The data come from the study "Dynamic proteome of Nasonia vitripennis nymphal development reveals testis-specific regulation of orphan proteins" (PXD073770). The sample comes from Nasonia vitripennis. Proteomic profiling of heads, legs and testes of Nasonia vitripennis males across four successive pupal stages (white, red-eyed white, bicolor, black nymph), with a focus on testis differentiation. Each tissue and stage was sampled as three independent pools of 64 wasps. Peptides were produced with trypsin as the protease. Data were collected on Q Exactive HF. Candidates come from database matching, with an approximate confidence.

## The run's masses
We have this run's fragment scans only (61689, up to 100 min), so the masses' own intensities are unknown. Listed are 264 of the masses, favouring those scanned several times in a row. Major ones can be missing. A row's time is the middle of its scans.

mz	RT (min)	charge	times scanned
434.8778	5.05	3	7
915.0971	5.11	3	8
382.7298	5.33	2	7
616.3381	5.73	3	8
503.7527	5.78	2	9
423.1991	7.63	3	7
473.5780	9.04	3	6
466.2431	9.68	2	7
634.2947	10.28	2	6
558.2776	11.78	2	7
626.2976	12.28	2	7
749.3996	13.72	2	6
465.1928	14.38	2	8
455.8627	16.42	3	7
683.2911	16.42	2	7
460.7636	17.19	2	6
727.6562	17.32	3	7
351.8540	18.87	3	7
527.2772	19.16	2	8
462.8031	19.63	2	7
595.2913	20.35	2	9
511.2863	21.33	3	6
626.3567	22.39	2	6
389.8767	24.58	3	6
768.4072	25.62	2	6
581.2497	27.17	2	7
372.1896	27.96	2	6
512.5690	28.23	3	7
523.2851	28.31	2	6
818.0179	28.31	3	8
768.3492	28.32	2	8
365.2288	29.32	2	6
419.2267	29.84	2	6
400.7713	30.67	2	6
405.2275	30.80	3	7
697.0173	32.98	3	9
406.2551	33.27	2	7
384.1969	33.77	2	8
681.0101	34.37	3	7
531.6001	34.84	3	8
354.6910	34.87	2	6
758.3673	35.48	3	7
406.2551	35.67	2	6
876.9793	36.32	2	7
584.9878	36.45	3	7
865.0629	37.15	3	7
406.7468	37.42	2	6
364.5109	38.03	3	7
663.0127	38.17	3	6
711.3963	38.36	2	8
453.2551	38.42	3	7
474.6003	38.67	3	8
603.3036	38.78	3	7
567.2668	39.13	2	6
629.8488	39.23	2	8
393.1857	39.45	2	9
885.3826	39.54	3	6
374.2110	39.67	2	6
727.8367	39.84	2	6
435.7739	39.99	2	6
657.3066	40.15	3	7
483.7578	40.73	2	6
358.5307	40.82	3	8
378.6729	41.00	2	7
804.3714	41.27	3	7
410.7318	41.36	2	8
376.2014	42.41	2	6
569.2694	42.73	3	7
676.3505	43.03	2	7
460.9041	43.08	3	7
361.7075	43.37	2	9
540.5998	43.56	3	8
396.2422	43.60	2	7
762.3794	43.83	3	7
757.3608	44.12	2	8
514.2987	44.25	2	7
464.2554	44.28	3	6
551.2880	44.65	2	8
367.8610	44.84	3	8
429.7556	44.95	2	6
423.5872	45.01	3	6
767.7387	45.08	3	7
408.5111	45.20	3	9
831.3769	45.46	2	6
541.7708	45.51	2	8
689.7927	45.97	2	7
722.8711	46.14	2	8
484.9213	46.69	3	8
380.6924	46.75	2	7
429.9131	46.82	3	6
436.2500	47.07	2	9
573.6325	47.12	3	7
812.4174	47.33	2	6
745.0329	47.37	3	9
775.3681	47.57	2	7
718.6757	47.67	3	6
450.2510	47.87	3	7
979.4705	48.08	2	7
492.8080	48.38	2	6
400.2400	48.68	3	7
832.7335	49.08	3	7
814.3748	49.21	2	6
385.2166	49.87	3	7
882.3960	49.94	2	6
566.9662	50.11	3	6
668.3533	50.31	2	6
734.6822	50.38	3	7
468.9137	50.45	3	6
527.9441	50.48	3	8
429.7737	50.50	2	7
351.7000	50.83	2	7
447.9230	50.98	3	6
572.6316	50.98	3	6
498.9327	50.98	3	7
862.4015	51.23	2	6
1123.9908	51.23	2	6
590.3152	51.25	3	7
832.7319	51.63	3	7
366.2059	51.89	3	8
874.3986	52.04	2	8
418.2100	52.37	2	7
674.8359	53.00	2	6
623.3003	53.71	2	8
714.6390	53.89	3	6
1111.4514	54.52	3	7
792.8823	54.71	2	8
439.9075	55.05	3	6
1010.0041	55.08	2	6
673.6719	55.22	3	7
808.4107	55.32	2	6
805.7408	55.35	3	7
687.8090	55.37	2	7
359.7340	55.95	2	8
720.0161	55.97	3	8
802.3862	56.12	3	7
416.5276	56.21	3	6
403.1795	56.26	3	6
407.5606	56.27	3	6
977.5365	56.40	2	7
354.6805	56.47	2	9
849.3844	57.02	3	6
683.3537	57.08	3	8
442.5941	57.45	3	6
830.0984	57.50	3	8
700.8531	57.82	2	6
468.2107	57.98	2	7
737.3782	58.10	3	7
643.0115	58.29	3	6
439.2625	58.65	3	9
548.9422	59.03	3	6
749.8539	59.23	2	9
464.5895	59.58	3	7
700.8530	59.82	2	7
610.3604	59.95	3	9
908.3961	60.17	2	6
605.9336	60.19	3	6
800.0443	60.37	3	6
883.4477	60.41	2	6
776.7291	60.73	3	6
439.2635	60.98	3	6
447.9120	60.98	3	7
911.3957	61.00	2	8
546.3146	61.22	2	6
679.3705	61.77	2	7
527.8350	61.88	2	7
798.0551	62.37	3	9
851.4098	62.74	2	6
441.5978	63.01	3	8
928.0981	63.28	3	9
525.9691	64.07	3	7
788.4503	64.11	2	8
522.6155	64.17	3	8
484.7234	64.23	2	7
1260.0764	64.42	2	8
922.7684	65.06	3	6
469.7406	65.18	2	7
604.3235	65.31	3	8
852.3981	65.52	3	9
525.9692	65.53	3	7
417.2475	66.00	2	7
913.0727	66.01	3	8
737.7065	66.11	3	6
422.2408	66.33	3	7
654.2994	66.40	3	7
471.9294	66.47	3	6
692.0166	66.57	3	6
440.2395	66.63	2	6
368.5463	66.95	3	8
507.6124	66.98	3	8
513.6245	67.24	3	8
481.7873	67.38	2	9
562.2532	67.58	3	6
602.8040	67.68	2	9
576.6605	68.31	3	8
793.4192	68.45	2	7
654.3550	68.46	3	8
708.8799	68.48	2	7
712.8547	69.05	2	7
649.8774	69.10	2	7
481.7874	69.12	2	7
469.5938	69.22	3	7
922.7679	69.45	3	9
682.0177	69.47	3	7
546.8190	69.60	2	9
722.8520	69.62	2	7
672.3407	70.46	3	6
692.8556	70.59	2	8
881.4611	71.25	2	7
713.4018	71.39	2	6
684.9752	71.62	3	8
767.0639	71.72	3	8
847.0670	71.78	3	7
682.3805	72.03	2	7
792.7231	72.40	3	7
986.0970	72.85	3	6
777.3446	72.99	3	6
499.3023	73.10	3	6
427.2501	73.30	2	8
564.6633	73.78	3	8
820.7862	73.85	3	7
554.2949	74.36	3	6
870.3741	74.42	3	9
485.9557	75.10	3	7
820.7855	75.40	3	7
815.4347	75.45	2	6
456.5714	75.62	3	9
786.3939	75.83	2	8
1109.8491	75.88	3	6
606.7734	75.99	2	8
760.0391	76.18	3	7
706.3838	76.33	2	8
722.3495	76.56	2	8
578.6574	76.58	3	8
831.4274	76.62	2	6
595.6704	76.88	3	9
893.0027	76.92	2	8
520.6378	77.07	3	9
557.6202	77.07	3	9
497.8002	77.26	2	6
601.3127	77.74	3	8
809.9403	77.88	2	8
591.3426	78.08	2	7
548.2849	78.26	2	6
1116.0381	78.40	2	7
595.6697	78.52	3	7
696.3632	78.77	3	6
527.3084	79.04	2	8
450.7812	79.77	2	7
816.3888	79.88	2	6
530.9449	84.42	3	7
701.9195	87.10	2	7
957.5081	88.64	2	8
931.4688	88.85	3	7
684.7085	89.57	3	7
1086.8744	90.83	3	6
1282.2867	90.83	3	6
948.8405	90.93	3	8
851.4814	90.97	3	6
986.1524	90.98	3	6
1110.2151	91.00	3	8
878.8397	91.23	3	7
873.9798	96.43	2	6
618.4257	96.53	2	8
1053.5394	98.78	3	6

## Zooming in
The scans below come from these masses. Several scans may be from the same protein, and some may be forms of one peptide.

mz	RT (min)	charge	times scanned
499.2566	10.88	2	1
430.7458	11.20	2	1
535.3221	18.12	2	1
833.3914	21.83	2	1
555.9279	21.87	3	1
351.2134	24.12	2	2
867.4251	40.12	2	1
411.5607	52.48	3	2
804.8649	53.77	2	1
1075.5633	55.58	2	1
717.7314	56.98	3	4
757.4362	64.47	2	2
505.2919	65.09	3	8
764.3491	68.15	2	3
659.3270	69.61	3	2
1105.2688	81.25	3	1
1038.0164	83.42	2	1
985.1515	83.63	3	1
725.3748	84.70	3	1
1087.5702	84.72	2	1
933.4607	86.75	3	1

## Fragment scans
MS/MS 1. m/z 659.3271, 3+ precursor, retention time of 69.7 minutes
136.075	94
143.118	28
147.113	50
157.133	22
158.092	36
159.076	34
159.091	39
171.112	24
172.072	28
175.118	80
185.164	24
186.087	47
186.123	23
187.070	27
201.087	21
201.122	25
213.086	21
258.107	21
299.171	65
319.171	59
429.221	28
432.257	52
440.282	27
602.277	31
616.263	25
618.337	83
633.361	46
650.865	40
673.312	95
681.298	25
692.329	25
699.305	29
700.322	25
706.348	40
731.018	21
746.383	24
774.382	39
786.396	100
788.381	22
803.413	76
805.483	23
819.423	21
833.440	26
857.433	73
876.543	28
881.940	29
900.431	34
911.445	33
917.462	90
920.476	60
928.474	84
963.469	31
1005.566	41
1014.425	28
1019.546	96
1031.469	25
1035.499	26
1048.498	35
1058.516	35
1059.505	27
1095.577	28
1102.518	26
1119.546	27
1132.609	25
Peptide: KSDAEAAIAAMNGQWLGSR (confidence 99%)
Source protein: RRM domain-containing protein (A0A7M7T9T2)
Annotation:
143.118,int. LG-28
158.092,y1-17
159.076,int. DA-28
159.091,Imm-W
171.112,int. LG
172.072,int. NG
175.118,y1
186.087,int. GQ
187.070,int. DA
201.087,int. AE
319.171,y3
429.221,b9^2
432.257,y4
602.277,b6
618.337,y5
673.312,b7
746.383,y6
786.396,b8
803.413,y7
857.433,b9
900.431,y8-17
911.445,b10-17
917.462,y8
928.474,b10
1031.469,y9-17
1048.498,y9
1059.505,b11
1102.518,y10-17
1119.546,y10

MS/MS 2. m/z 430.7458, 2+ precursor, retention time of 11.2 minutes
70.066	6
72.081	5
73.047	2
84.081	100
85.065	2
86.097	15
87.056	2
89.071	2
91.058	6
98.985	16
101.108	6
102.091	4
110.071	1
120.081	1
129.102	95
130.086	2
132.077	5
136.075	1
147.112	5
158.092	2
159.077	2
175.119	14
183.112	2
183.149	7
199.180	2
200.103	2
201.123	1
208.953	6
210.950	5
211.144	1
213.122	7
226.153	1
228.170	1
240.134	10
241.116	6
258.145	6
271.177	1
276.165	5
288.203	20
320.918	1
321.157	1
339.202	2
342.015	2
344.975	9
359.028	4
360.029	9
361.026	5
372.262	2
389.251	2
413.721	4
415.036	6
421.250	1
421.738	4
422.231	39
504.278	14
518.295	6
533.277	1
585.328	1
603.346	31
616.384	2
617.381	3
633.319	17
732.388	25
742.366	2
Peptide: KVDEITR (confidence 95%)
Source protein: RNA helicase (A0A7M7QA35)
Annotation:
72.081,Imm-V
84.081,Imm-K-17
86.097,Imm-L/I
101.108,a1
158.092,y1-17
175.119,y1
211.144,b2-17
228.170,b2
276.165,y2
389.251,y3
421.738,parent-18^2
422.231,parent-17^2
518.295,y4
585.328,b5
633.319,y5
732.388,y6

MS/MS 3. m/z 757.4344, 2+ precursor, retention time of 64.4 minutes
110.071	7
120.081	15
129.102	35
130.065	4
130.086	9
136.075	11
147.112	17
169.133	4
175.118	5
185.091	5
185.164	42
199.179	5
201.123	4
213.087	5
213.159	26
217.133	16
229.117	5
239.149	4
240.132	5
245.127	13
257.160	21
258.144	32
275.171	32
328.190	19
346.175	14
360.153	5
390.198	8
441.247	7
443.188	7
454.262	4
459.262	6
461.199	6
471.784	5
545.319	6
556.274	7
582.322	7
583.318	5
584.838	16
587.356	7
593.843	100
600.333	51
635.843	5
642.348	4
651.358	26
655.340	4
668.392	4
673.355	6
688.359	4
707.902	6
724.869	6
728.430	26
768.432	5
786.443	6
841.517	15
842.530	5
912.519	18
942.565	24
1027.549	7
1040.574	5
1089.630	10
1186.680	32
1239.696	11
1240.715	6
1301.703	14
Peptide: VLDPFTIKPIDQK (confidence 99%)
Source protein: transketolase (100115215, A0A7M7G1J0)
Annotation:
120.081,Imm-F
129.102,y1-18
130.086,y1-17
147.112,y1
185.091,int. DP-28
185.164,a2
201.123,int. LD-28
213.087,int. DP
213.159,b2
217.133,int. PF-28
229.117,int. LD
245.127,int. PF
257.160,y2-18
258.144,y2-17
275.171,y2
328.190,b3
346.175,int. PFT
360.153,int. DPF
390.198,y3
454.262,int. KPID
459.262,int. PFTI
461.199,int. DPFT
471.784,y8^2
545.319,y9^2
582.322,y5-18
584.838,y10-18^2
587.356,int. PFTIK
593.843,y10^2
600.333,y5
642.348,y11-18^2
651.358,y11^2
655.340,b6-18
673.355,b6
707.902,y12^2
728.430,y6
768.432,b7-18
786.443,b7
841.517,y7
942.565,y8
1089.630,y9
1186.680,y10
1239.696,b11
1301.703,y11

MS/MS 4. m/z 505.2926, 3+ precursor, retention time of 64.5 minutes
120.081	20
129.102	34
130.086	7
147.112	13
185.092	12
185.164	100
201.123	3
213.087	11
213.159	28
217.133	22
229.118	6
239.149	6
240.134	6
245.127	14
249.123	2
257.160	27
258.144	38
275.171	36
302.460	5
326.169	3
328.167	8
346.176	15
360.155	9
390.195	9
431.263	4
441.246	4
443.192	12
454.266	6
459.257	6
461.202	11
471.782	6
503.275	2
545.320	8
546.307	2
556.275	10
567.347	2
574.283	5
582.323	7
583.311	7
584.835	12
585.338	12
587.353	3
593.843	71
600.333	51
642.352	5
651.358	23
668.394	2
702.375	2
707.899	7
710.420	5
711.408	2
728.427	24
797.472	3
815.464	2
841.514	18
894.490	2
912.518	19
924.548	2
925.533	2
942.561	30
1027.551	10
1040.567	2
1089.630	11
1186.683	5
Same neutral mass as scan 3, at another charge and at about the same time. The peaks in common include that scan's y8, y8^2, y9, y9^2, y10, y10^2, y11^2 and y12^2.
Peptide: VLDPFTIKPIDQK (confidence 99%)
Source protein: transketolase (100115215, A0A7M7G1J0)
Annotation:
120.081,Imm-F
129.102,y1-18
130.086,y1-17
147.112,y1
185.092,int. DP-28
185.164,a2
201.123,int. LD-28
213.087,int. DP
213.159,b2
217.133,int. PF-28
229.118,int. LD
245.127,int. PF
249.123,int. FT
257.160,y2-18
258.144,y2-17
275.171,y2
326.169,int. LDP
328.167,int. PFT-18
346.176,int. PFT
360.155,int. DPF
390.195,y3
454.266,int. KPID
459.257,int. PFTI
461.202,int. DPFT
471.782,y8^2
503.275,y4
545.320,y9^2
582.323,y5-18
583.311,y5-17
584.835,y10-18^2
585.338,y10-18^2 M+1
587.353,int. PFTIK
593.843,y10^2
600.333,y5
642.352,y11-18^2
651.358,y11^2
707.899,y12^2
710.420,y6-18
711.408,y6-17
728.427,y6
841.514,y7
924.548,y8-18
925.533,y8-17
942.561,y8
1089.630,y9
1186.683,y10

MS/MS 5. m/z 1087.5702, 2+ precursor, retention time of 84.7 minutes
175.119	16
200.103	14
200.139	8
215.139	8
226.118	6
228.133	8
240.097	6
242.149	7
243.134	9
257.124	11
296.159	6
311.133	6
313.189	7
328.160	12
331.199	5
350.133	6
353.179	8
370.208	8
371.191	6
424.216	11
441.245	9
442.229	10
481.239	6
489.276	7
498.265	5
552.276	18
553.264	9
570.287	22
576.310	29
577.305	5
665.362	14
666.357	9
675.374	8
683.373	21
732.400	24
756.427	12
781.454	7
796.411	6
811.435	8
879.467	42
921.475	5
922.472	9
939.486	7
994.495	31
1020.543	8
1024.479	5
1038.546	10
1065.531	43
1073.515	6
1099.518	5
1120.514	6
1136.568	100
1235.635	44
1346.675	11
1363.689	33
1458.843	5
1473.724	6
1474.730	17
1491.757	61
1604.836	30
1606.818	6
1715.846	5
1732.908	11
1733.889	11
Peptide: ELAQQIQQVAADFGVSSQVR (confidence 90%)
Source protein: RNA helicase (A0A7M7QA35)
Annotation:
175.119,y1
200.103,int. AQ
200.139,int. QV-28
215.139,a2
228.133,int. QV
242.149,int. QI
243.134,b2
257.124,int. QQ
296.159,b3-18
313.189,int. LAQ
328.160,int. AQQ
370.208,int. QQI
424.216,b4-18
441.245,int. LAQQ
442.229,b4
489.276,y4
498.265,int. QQIQ
552.276,b5-18
553.264,b5-17
570.287,b5
576.310,y5
665.362,b6-18
675.374,y6
683.373,b6
732.400,y7
811.435,b7
879.467,y8
921.475,b8-18
939.486,b8
994.495,y9
1020.543,b9-18
1065.531,y10
1136.568,y11
1235.635,y12
1346.675,y13-17
1363.689,y13
1474.730,y14-17
1491.757,y14
1604.836,y15
1732.908,y16

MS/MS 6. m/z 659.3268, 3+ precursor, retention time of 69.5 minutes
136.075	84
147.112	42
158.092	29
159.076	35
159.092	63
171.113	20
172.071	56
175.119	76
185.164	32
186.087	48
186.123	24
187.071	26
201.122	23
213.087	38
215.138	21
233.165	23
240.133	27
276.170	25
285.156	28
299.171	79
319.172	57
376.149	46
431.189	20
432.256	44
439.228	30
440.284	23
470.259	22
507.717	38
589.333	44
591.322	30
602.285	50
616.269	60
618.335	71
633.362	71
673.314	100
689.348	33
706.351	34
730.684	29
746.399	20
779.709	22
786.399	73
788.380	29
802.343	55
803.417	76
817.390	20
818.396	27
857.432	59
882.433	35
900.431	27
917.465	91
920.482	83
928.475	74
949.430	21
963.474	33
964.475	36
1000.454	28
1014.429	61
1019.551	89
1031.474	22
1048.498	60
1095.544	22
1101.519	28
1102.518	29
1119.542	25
The same precursor as scan 1 and at about the same time. The peaks in common include that scan's y3, y4, y5, y6, y7, y8, y9 and y10.
Peptide: KSDAEAAIAAMNGQWLGSR (confidence 99%)
Source protein: RRM domain-containing protein (A0A7M7T9T2)
Annotation:
158.092,y1-17
159.092,Imm-W
175.119,y1
319.172,y3
432.256,y4
602.285,b6
618.335,y5
673.314,b7
746.399,y6
786.399,b8
803.417,y7
857.432,b9
900.431,y8-17
917.465,y8
928.475,b10
1031.474,y9-17
1048.498,y9
1101.519,y10-18
1102.518,y10-17
1119.542,y10
Probably co-isolated: NAIVTIDATPFR, 2+, precursor 659.36. Ions: b2 186.087, b3 299.171, y5 591.322, y6 706.351, y8 920.482, y9 1019.551

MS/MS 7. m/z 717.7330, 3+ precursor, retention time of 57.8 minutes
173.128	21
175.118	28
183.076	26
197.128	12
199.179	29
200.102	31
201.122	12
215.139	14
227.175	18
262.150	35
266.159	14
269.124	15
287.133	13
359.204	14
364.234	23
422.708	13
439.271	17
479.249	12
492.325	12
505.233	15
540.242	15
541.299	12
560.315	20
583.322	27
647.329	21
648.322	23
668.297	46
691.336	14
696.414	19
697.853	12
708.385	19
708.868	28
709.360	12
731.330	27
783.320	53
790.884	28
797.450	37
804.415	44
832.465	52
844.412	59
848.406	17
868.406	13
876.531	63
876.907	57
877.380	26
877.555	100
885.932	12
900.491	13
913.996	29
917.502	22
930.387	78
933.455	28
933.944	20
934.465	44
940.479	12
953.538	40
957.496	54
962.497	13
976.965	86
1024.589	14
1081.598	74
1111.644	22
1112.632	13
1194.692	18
Peptide: SSNKDQALLIGAGVTLHEAVK (confidence 90%)
Source protein: transketolase (100115215, A0A7M7G1J0)
Annotation:
200.102,b4-18^2
422.708,b8^2
479.249,b9^2
541.299,y11^2
583.322,y5
696.414,y6
731.330,b7
797.450,y7
844.412,b8
940.479,b9-17
953.538,y9
957.496,b9
1024.589,y10
1081.598,y11
1194.692,y12

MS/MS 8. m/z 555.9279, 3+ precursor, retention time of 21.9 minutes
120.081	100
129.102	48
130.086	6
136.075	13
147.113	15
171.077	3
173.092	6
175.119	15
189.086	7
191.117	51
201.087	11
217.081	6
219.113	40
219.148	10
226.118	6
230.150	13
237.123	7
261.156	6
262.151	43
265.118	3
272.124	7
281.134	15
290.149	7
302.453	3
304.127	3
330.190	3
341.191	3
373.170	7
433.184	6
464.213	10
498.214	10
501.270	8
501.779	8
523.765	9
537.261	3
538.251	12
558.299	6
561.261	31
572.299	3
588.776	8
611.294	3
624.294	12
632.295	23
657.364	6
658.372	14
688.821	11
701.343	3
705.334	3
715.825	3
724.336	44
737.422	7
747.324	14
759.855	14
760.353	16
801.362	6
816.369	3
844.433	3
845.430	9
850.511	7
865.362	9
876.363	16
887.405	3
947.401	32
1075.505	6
Peptide: FAAEATKAEDAPSDSR (confidence 99%)
Source protein: Hsp70 binding protein (100122338, A0A7M7IUG2)
Annotation:
120.081,Imm-F
173.092,int. AT
175.119,y1
191.117,a2
201.087,int. AE
219.113,b2
230.150,int. TK
262.151,y2
272.124,y5-18^2
281.134,y5^2
290.149,b3
373.170,int. AEAT
464.213,y4
538.251,y10^2
561.261,y5
588.776,y11^2
624.294,y12^2
632.295,y6
688.821,y13^2
715.825,y14-17^2
724.336,y14^2
747.324,y7
759.855,y15^2
760.353,y15^2 M+1
876.363,y8
947.401,y9
1075.505,y10

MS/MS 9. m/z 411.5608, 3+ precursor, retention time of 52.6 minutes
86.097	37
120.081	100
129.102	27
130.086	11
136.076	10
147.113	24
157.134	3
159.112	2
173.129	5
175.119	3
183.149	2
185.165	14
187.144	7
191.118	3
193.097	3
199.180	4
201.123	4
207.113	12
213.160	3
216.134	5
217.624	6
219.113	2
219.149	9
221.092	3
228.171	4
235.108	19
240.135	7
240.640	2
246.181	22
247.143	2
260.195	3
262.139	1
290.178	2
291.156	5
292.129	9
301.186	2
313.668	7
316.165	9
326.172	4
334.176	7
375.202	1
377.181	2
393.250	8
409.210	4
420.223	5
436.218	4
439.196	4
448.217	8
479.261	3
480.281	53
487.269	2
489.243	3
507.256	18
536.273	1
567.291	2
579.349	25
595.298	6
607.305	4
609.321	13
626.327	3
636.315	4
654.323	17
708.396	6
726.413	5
Peptide: SKGYAFVSFVK (confidence 99%)
Source protein: RRM domain-containing protein (A0A7M7T9T2)
Annotation:
120.081,Imm-F
129.102,y1-18
130.086,y1-17
136.076,Imm-Y
147.113,y1
191.118,int. AF-28
193.097,int. GY-28
207.113,int. YA-28
216.134,b2
219.113,int. AF
219.149,int. FV-28
221.092,int. GY
228.171,y2-18
235.108,int. YA
246.181,y2
247.143,int. FV
290.178,y5^2
292.129,int. GYA
316.165,int. FVS-18
334.176,int. FVS
393.250,y3
420.223,int. KGYA
436.218,b4
439.196,int. GYAF
479.261,a5
480.281,y4
489.243,b5-18
507.256,b5
579.349,y5
626.327,a6
636.315,b6-18
654.323,b6
726.413,y6

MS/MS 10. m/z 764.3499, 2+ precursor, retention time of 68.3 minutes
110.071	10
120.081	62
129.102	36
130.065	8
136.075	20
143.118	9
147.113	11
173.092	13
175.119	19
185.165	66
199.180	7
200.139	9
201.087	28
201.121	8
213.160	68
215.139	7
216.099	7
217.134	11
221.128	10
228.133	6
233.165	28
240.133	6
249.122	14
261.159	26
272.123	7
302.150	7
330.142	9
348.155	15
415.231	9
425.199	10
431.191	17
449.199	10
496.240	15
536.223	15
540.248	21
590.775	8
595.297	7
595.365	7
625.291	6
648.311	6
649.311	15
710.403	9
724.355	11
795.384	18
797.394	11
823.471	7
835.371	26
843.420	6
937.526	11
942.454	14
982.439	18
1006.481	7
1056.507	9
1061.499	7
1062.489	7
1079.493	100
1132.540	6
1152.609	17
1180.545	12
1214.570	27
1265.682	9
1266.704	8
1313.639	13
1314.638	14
Peptide: EAFTPFGEISNC[Carbamidomethyl]R (confidence 99%)
Source protein: RRM domain-containing protein (A0A7M7T9T2)
Annotation:
120.081,Imm-F
173.092,a2
175.119,y1
201.087,b2
302.150,int. PFG
330.142,b3-18
348.155,b3
431.191,b4-18
449.199,b4
536.223,y4
540.248,y9^2
590.775,y10^2
649.311,y5
835.371,y7
982.439,y8
1061.499,b10-18
1079.493,b10
1180.545,y10
Probably co-isolated: VLVGTNFAEVAYDK, 2+, precursor 763.40. Ions: y1 147.113, b2 213.160, y3 425.199, y4 496.240, y6 724.355, y7 795.384, y8 942.454, y11 1214.570, y12 1313.639

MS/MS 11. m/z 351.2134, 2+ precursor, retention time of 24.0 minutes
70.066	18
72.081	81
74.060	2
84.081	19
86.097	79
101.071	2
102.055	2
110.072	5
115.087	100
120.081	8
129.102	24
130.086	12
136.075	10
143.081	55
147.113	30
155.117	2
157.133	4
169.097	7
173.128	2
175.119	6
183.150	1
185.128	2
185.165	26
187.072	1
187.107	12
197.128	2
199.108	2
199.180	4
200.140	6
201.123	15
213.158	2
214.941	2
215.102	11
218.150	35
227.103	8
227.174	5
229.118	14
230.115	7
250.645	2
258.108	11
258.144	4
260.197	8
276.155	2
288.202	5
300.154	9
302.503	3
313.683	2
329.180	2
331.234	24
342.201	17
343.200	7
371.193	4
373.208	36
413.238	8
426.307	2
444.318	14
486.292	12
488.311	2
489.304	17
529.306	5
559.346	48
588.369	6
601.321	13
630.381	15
Peptide: AADILAK (confidence 99%)
Source protein: transketolase (100115215, A0A7M7G1J0)
Annotation:
84.081,Imm-K-17
86.097,Imm-L/I
115.087,a2
129.102,y1-18
130.086,y1-17
143.081,b2
147.113,y1
157.133,int. LA-28
185.128,int. LA
187.072,int. AD
199.180,int. IL-28
200.140,y2-18
201.123,y2-17
218.150,y2
227.174,int. IL
229.118,int. DI
230.115,a3
258.108,b3
300.154,int. ADI
331.234,y3
342.201,int. DIL
343.200,a4
371.193,b4
413.238,int. ADIL
426.307,y4-18
444.318,y4
559.346,y5
630.381,y6

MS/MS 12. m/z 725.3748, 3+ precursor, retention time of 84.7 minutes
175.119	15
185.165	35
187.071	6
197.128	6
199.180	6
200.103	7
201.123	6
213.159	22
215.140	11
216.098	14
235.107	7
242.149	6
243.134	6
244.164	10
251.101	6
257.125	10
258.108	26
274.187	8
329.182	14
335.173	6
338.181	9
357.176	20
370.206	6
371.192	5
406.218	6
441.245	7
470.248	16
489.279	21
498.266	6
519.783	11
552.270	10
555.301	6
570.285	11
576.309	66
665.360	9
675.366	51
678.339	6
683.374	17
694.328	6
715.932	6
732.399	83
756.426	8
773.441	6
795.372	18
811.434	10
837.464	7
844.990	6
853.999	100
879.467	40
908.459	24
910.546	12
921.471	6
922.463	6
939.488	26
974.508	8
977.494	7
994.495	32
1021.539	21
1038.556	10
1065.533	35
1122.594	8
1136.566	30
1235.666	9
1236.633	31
Same neutral mass as scan 5, at another charge and at about the same time. The peaks in common include that scan's y1, y4, y5, y7, y8, y9, y10 and y11.
Peptide: ELAQQIQQVAADFGVSSQVR (confidence 99%)
Source protein: RNA helicase (A0A7M7QA35)
Annotation:
175.119,y1
187.071,int. AD
200.103,int. AQ
215.140,a2
216.098,int. SQ
242.149,int. QI
243.134,b2
257.125,int. QQ
258.108,int. AAD
274.187,y2
357.176,int. VAAD
370.206,int. QQI
441.245,int. LAQQ
489.279,y4
498.266,int. QQIQ
570.285,b5
576.309,y5
665.360,b6-18
683.374,b6
732.399,y7
811.434,b7
879.467,y8
921.471,b8-18
922.463,b8-17
939.488,b8
994.495,y9
1021.539,b9-17
1038.556,b9
1065.533,y10
1136.566,y11
Probably co-isolated: IVSQLLTLMDGMK, 2+, precursor 724.90. Ions: b2 213.159, y3 335.173, y6 694.328, y7 795.372, y8 908.459, y11 1236.633

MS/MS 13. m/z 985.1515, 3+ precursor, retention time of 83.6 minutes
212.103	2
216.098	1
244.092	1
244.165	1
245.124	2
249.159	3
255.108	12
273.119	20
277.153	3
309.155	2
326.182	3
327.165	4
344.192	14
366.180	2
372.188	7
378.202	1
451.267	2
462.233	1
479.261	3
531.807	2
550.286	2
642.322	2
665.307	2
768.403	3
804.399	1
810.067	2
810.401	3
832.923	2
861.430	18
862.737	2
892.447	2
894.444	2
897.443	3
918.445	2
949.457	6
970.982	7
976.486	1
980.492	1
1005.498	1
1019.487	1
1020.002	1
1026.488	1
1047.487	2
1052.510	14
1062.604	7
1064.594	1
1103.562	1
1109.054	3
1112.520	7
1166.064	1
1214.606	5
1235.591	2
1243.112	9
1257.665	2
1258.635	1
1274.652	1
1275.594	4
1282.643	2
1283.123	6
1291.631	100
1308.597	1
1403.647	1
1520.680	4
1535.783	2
Peptide: GTNVPGPNIYFEEGGFPDYVLNEIRR (confidence 99%)
Source protein: RNA helicase (A0A7M7QA35)
Annotation:
212.103,int. PN
216.098,int. TN
244.092,int. NE
245.124,a3
249.159,int. IY-28
255.108,b3-18
273.119,b3
277.153,int. IY
344.192,a4
366.180,int. PGPN
372.188,b4
479.261,int. PGPNI
531.807,y8^2
642.322,int. PGPNIY
768.403,y13^2
832.923,y14^2
894.444,y23^3
897.443,y15^2
970.982,y16^2
1052.510,y17^2
1062.604,y8
1109.054,y18^2
1166.064,y19^2
1214.606,y20^2
1243.112,y21^2
1257.665,y10-17
1282.643,y22-18^2
1283.123,y22-17^2
1291.631,y22^2
1535.783,y13

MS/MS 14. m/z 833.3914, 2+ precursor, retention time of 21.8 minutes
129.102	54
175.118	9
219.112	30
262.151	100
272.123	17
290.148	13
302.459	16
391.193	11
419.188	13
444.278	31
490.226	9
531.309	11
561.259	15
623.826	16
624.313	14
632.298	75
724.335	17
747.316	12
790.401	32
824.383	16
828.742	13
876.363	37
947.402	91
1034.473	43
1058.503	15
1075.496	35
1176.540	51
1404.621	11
Same neutral mass as scan 8, in a different charge state and at about the same time. Recurring here: that scan's y2, y5, y6, y7, y8, y9, y10 and y14^2.
Peptide: FAAEATKAEDAPSDSR (confidence 99%)
Source protein: Hsp70 binding protein (100122338, A0A7M7IUG2)
Annotation:
175.118,y1
219.112,b2
262.151,y2
272.123,int. AAE
290.148,b3
391.193,a4
419.188,b4
490.226,b5
561.259,y5
632.298,y6
724.335,y14^2
747.316,y7
790.401,b8
824.383,parent-18^2
876.363,y8
947.402,y9
1034.473,b10
1075.496,y10
1176.540,y11
1404.621,b14

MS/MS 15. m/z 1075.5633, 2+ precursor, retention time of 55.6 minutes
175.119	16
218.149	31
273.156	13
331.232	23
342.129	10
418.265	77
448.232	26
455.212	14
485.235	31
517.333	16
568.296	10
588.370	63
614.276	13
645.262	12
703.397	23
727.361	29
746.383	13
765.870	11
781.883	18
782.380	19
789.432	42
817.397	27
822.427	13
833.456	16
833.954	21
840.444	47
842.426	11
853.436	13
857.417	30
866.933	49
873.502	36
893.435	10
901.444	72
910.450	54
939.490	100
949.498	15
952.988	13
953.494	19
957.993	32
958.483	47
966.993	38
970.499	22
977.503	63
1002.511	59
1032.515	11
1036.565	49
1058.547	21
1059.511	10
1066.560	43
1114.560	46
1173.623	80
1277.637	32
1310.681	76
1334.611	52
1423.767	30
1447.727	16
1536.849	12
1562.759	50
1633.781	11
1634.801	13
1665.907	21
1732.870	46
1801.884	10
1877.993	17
Peptide: SGKPDELLHHYGIDAVSIAK (confidence 99%)
Source protein: transketolase (100115215, A0A7M7G1J0)
Annotation:
218.149,y2
273.156,b3
331.232,y3
342.129,int. PDE
418.265,y4
455.212,int. PDEL
485.235,b5
517.333,y5
568.296,int. PDELL
588.370,y6
614.276,b6
703.397,y7
727.361,b7
781.883,b14^2
782.380,b14^2 M+1
817.397,b15^2
822.427,b8-18
833.456,y15^2
833.954,y15^2 M+1
840.444,b8
866.933,b16^2
873.502,y9
901.444,b17-18^2
910.450,b17^2
939.490,y17^2
957.993,b18-18^2
958.483,b18-17^2
966.993,b18^2
977.503,b9
1002.511,b19^2
1036.565,y10
1066.560,parent-18^2
1114.560,b10
1173.623,y11
1310.681,y12
1423.767,y13
1447.727,b13
1536.849,y14
1562.759,b14
1633.781,b15
1665.907,y15
1732.870,b16
1801.884,b17-18

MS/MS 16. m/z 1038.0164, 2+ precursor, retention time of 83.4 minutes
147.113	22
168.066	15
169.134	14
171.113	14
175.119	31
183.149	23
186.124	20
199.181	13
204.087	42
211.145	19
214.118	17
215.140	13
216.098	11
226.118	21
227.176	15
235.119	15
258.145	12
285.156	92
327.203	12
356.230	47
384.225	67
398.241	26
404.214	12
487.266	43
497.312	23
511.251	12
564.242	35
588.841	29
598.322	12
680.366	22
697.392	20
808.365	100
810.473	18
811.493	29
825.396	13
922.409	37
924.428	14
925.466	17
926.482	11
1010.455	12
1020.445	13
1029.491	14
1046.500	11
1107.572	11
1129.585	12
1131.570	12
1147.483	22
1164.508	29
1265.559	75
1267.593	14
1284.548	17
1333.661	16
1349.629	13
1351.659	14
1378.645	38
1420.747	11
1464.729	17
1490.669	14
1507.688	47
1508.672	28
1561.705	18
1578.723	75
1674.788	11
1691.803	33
Peptide: VANVIAELTQNNPFC[Carbamidomethyl]QEK (confidence 99%)
Source protein: Hsp70 binding protein (100122338, A0A7M7IUG2)
Annotation:
147.113,y1
171.113,b2
186.124,int. NV-28
214.118,int. NV
215.140,int. LT
258.145,y2-18
285.156,b3
327.203,int. NVI
356.230,a4
384.225,b4
398.241,int. ANVI
404.214,y3
497.312,b5
564.242,y4
680.366,b7-17
697.392,b7
808.365,y6
810.473,b8
922.409,y7
1147.483,y9-17
1164.508,y9
1265.559,y10
1378.645,y11
1490.669,y12-17
1507.688,y12
1561.705,y13-17
1578.723,y13
1674.788,y14-17
1691.803,y14

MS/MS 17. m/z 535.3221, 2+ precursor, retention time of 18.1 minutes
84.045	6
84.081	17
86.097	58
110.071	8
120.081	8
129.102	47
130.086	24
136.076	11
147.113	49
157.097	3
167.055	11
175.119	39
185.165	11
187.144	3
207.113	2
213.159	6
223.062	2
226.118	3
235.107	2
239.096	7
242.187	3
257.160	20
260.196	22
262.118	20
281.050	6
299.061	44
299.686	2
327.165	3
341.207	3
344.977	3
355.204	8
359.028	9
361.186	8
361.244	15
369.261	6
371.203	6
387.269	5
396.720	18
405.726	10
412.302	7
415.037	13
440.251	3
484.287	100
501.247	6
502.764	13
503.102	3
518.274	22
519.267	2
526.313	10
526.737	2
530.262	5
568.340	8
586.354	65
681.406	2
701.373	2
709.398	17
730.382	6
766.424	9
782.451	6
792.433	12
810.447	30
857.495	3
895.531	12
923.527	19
Peptide: IVRDPQTLK (confidence 99%)
Source protein: RRM domain-containing protein (A0A7M7T9T2)
Annotation:
84.045,Imm-Q-17
84.081,Imm-K-17
86.097,Imm-L/I
129.102,y1-18
130.086,y1-17
147.113,y1
185.165,a2
213.159,b2
226.118,int. PQ
242.187,y2-18
260.196,y2
327.165,int. PQT
355.204,b6^2
361.244,y3
369.261,b3
371.203,int. VRD
396.720,b7-18^2
405.726,b7^2
440.251,int. PQTL
484.287,b4
526.313,parent-18^2
568.340,y5-18
586.354,y5
681.406,a6
709.398,b6
782.451,a7
792.433,b7-18
810.447,b7
895.531,a8
923.527,b8

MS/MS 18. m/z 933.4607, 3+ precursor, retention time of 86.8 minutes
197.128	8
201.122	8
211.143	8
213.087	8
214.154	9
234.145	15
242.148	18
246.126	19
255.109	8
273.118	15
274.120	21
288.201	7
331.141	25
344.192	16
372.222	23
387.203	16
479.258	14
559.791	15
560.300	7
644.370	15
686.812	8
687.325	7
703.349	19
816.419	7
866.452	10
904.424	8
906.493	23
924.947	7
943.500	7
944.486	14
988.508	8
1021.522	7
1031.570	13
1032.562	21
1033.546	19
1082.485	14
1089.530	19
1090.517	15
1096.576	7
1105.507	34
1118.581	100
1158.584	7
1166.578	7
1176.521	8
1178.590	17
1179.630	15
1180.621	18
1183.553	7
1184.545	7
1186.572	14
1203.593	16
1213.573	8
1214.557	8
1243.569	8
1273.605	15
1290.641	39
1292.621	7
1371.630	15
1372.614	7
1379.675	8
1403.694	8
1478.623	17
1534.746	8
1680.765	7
Peptide: GTNVPGPNIYFEEGGFPDYVLNEIR picked at isotope +1 (confidence 90%)
Source protein: RNA helicase (A0A7M7QA35)
Annotation:
255.109,b3-18
273.118,b3
288.201,y2
372.222,y6^2
479.258,int. PGPNI
559.791,y9^2
644.370,y5
906.493,y7
1021.522,y8
1118.581,y9
1213.573,y21^2
1379.675,y12

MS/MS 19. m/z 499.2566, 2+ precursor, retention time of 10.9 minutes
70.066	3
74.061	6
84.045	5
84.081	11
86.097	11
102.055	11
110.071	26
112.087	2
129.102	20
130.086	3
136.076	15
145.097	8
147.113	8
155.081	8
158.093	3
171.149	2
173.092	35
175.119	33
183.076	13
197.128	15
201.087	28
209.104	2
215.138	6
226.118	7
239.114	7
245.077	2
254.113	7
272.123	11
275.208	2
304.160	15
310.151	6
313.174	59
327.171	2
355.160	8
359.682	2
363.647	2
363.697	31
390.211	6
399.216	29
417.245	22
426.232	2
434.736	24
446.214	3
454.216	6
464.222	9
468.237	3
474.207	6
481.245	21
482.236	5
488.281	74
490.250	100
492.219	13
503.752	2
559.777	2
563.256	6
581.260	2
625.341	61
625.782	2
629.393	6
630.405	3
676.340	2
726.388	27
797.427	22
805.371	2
Peptide: EAATHAIER (confidence 99%)
Source protein: RRM domain-containing protein (A0A7M7T9T2)
Annotation:
74.061,Imm-T
84.045,Imm-E-18
86.097,Imm-L/I
102.055,a1
110.071,Imm-H
112.087,Imm-R-17
158.093,y1-17
173.092,a2
175.119,y1
183.076,b2-18
201.087,b2
209.104,int. HA
239.114,int. TH
254.113,b3-18
272.123,b3
304.160,y2
310.151,int. ATH
313.174,y5^2
355.160,b4-18
363.697,y6^2
390.211,y7-18^2
399.216,y7^2
417.245,y3
434.736,y8^2
488.281,y4
490.250,parent-18^2
492.219,b5-18
563.256,b6-18
625.341,y5
676.340,b7-18
726.388,y6
797.427,y7

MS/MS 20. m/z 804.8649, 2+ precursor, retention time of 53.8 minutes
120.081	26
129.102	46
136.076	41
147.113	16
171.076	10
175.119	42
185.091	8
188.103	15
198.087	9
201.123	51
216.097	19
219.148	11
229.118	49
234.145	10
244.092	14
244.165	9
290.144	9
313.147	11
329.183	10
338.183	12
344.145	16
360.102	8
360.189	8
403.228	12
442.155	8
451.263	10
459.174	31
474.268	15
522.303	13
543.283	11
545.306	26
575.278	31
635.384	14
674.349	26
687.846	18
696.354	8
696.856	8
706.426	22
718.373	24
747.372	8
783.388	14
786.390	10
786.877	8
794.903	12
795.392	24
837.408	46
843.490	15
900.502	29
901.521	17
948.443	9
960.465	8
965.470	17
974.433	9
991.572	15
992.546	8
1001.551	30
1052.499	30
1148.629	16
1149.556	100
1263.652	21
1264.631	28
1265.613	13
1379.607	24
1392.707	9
Peptide: VEDDPSQYEAALDR picked at isotope +1 (confidence 99%)
Source protein: Hsp70 binding protein (100122338, A0A7M7IUG2)
Annotation:
136.076,Imm-Y
175.119,y1
185.091,int. PS
188.103,int. SQ-28
198.087,int. SQ-18
201.123,a2
216.097,int. SQ
229.118,b2
290.144,y2
344.145,b3
360.102,int. EDD
403.228,y3
459.174,b4
474.268,y4
545.306,y5
575.278,y10^2
674.349,y6
837.408,y7
948.443,y8-17
965.470,y8
1052.499,y9
1149.556,y10
1379.607,y12

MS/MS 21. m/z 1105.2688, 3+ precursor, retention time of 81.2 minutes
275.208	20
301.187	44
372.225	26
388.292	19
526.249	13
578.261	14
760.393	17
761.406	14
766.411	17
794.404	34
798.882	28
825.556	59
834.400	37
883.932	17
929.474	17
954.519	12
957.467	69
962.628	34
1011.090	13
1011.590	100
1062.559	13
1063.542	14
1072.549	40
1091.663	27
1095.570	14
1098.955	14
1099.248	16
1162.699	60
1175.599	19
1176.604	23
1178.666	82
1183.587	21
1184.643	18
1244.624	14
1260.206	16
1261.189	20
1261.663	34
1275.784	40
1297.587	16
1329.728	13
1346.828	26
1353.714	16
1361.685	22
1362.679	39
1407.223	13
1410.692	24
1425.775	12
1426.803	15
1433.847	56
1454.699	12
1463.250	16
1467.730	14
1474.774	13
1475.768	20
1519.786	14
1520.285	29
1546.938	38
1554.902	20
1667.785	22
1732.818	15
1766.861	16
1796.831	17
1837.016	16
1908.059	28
Peptide: IVTVEDHYPEGGLGEAVLSAIAEHPNLILKK picked at isotope +1 (confidence 99%)
Source protein: transketolase (100115215, A0A7M7G1J0)
Annotation:
275.208,y2
388.292,y3
766.411,a7
794.404,b7
798.882,b15^2
825.556,y7
834.400,b16^2
883.932,b17^2
929.474,a8
957.467,b8
962.628,y8
1091.663,y9
1099.248,parent-17^3
1162.699,y10
1178.666,y23^2
1244.624,b24^2
1260.206,y24^2
1275.784,y11
1297.587,b12
1346.828,y12
1410.692,b13
1433.847,y13
1463.250,b28^2
1467.730,b14
1519.786,b29^2
1520.285,b29^2 M+1
1546.938,y14
1667.785,b16
1766.861,b17

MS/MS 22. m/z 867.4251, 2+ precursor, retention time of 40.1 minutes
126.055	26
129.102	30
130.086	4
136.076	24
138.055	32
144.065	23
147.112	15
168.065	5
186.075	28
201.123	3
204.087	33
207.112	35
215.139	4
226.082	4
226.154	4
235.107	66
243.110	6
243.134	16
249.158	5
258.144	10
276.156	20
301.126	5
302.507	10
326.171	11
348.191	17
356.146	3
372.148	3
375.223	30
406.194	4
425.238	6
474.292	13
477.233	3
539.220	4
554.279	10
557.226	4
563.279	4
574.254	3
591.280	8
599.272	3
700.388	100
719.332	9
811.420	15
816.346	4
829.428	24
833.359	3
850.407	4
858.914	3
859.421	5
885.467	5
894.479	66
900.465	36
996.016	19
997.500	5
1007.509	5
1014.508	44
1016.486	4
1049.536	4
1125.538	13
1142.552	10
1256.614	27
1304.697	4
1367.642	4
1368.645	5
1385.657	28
Peptide: AYIENQNAEPEVVEK picked at isotope +1 (confidence 99%)
Source protein: type I protein arginine methyltransferase (A0A7M7GF50)
Annotation:
129.102,y1-18
130.086,y1-17
136.076,Imm-Y
147.112,y1
207.112,a2
215.139,int. IE-28
235.107,b2
243.110,int. NQ
243.134,int. IE
258.144,y2-18
276.156,y2
326.171,int. PEV
348.191,b3
356.146,int. EPE
372.148,int. ENQ
375.223,y3
406.194,int. YIE
425.238,int. PEVV
474.292,y4
477.233,b4
554.279,int. PEVVE
563.279,y10-17^2
574.254,b5-17
591.280,b5
700.388,y6
719.332,b6
811.420,y7-18
816.346,b7-17
829.428,y7
900.465,y8
1014.508,y9
1125.538,y10-17
1256.614,y11
1367.642,y12-18
1368.645,y12-18 M+1
1385.657,y12

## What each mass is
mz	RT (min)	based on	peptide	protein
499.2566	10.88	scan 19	EAATHAIER	RRM domain-containing protein (A0A7M7T9T2)
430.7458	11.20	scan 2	KVDEITR	RNA helicase (A0A7M7QA35)
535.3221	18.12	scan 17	IVRDPQTLK	RRM domain-containing protein (A0A7M7T9T2)
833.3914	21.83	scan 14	FAAEATKAEDAPSDSR	Hsp70 binding protein (A0A7M7IUG2)
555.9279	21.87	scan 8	FAAEATKAEDAPSDSR	Hsp70 binding protein (A0A7M7IUG2)
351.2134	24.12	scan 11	AADILAK	transketolase (A0A7M7G1J0)
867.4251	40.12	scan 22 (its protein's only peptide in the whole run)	AYIENQNAEPEVVEK picked at isotope +1	type I protein arginine methyltransferase (A0A7M7GF50) (rests on one peptide)
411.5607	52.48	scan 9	SKGYAFVSFVK	RRM domain-containing protein (A0A7M7T9T2)
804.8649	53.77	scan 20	VEDDPSQYEAALDR picked at isotope +1	Hsp70 binding protein (A0A7M7IUG2)
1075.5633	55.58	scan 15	SGKPDELLHHYGIDAVSIAK	transketolase (A0A7M7G1J0)
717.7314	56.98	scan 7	SSNKDQALLIGAGVTLHEAVK	transketolase (A0A7M7G1J0)
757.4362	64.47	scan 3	VLDPFTIKPIDQK	transketolase (A0A7M7G1J0)
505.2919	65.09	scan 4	VLDPFTIKPIDQK	transketolase (A0A7M7G1J0)
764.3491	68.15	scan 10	EAFTPFGEISNC[Carbamidomethyl]R	RRM domain-containing protein (A0A7M7T9T2)
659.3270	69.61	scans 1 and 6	KSDAEAAIAAMNGQWLGSR	RRM domain-containing protein (A0A7M7T9T2)
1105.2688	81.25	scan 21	IVTVEDHYPEGGLGEAVLSAIAEHPNLILKK picked at isotope +1	transketolase (A0A7M7G1J0)
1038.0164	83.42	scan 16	VANVIAELTQNNPFC[Carbamidomethyl]QEK	Hsp70 binding protein (A0A7M7IUG2)
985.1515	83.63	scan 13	GTNVPGPNIYFEEGGFPDYVLNEIRR	RNA helicase (A0A7M7QA35)
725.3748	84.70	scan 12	ELAQQIQQVAADFGVSSQVR	RNA helicase (A0A7M7QA35)
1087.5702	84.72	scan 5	ELAQQIQQVAADFGVSSQVR	RNA helicase (A0A7M7QA35)
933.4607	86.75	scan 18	GTNVPGPNIYFEEGGFPDYVLNEIR picked at isotope +1	RNA helicase (A0A7M7QA35)

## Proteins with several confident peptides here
- Scans 1, 6, 9, 10, 17 and 19: 5 peptides of RRM domain-containing protein (A0A7M7T9T2). These scans cover residues 116-167 and 254-262 of its 395 residues.
- Scans 2, 5, 12, 13 and 18: 4 peptides of RNA helicase (A0A7M7QA35). These scans cover residues 117-142, 209-228 and 384-390 of its 634 residues.
- Scans 3, 4, 7, 11, 15 and 21: 5 peptides of transketolase (100115215, A0A7M7G1J0). These scans cover residues 502-529, 536-548, 561-591 and 600-619 of its 627 residues.
- Scans 8, 14, 16 and 20: 3 peptides of Hsp70 binding protein (100122338, A0A7M7IUG2). These scans cover residues 71-86, 128-141 and 179-196 of its 376 residues.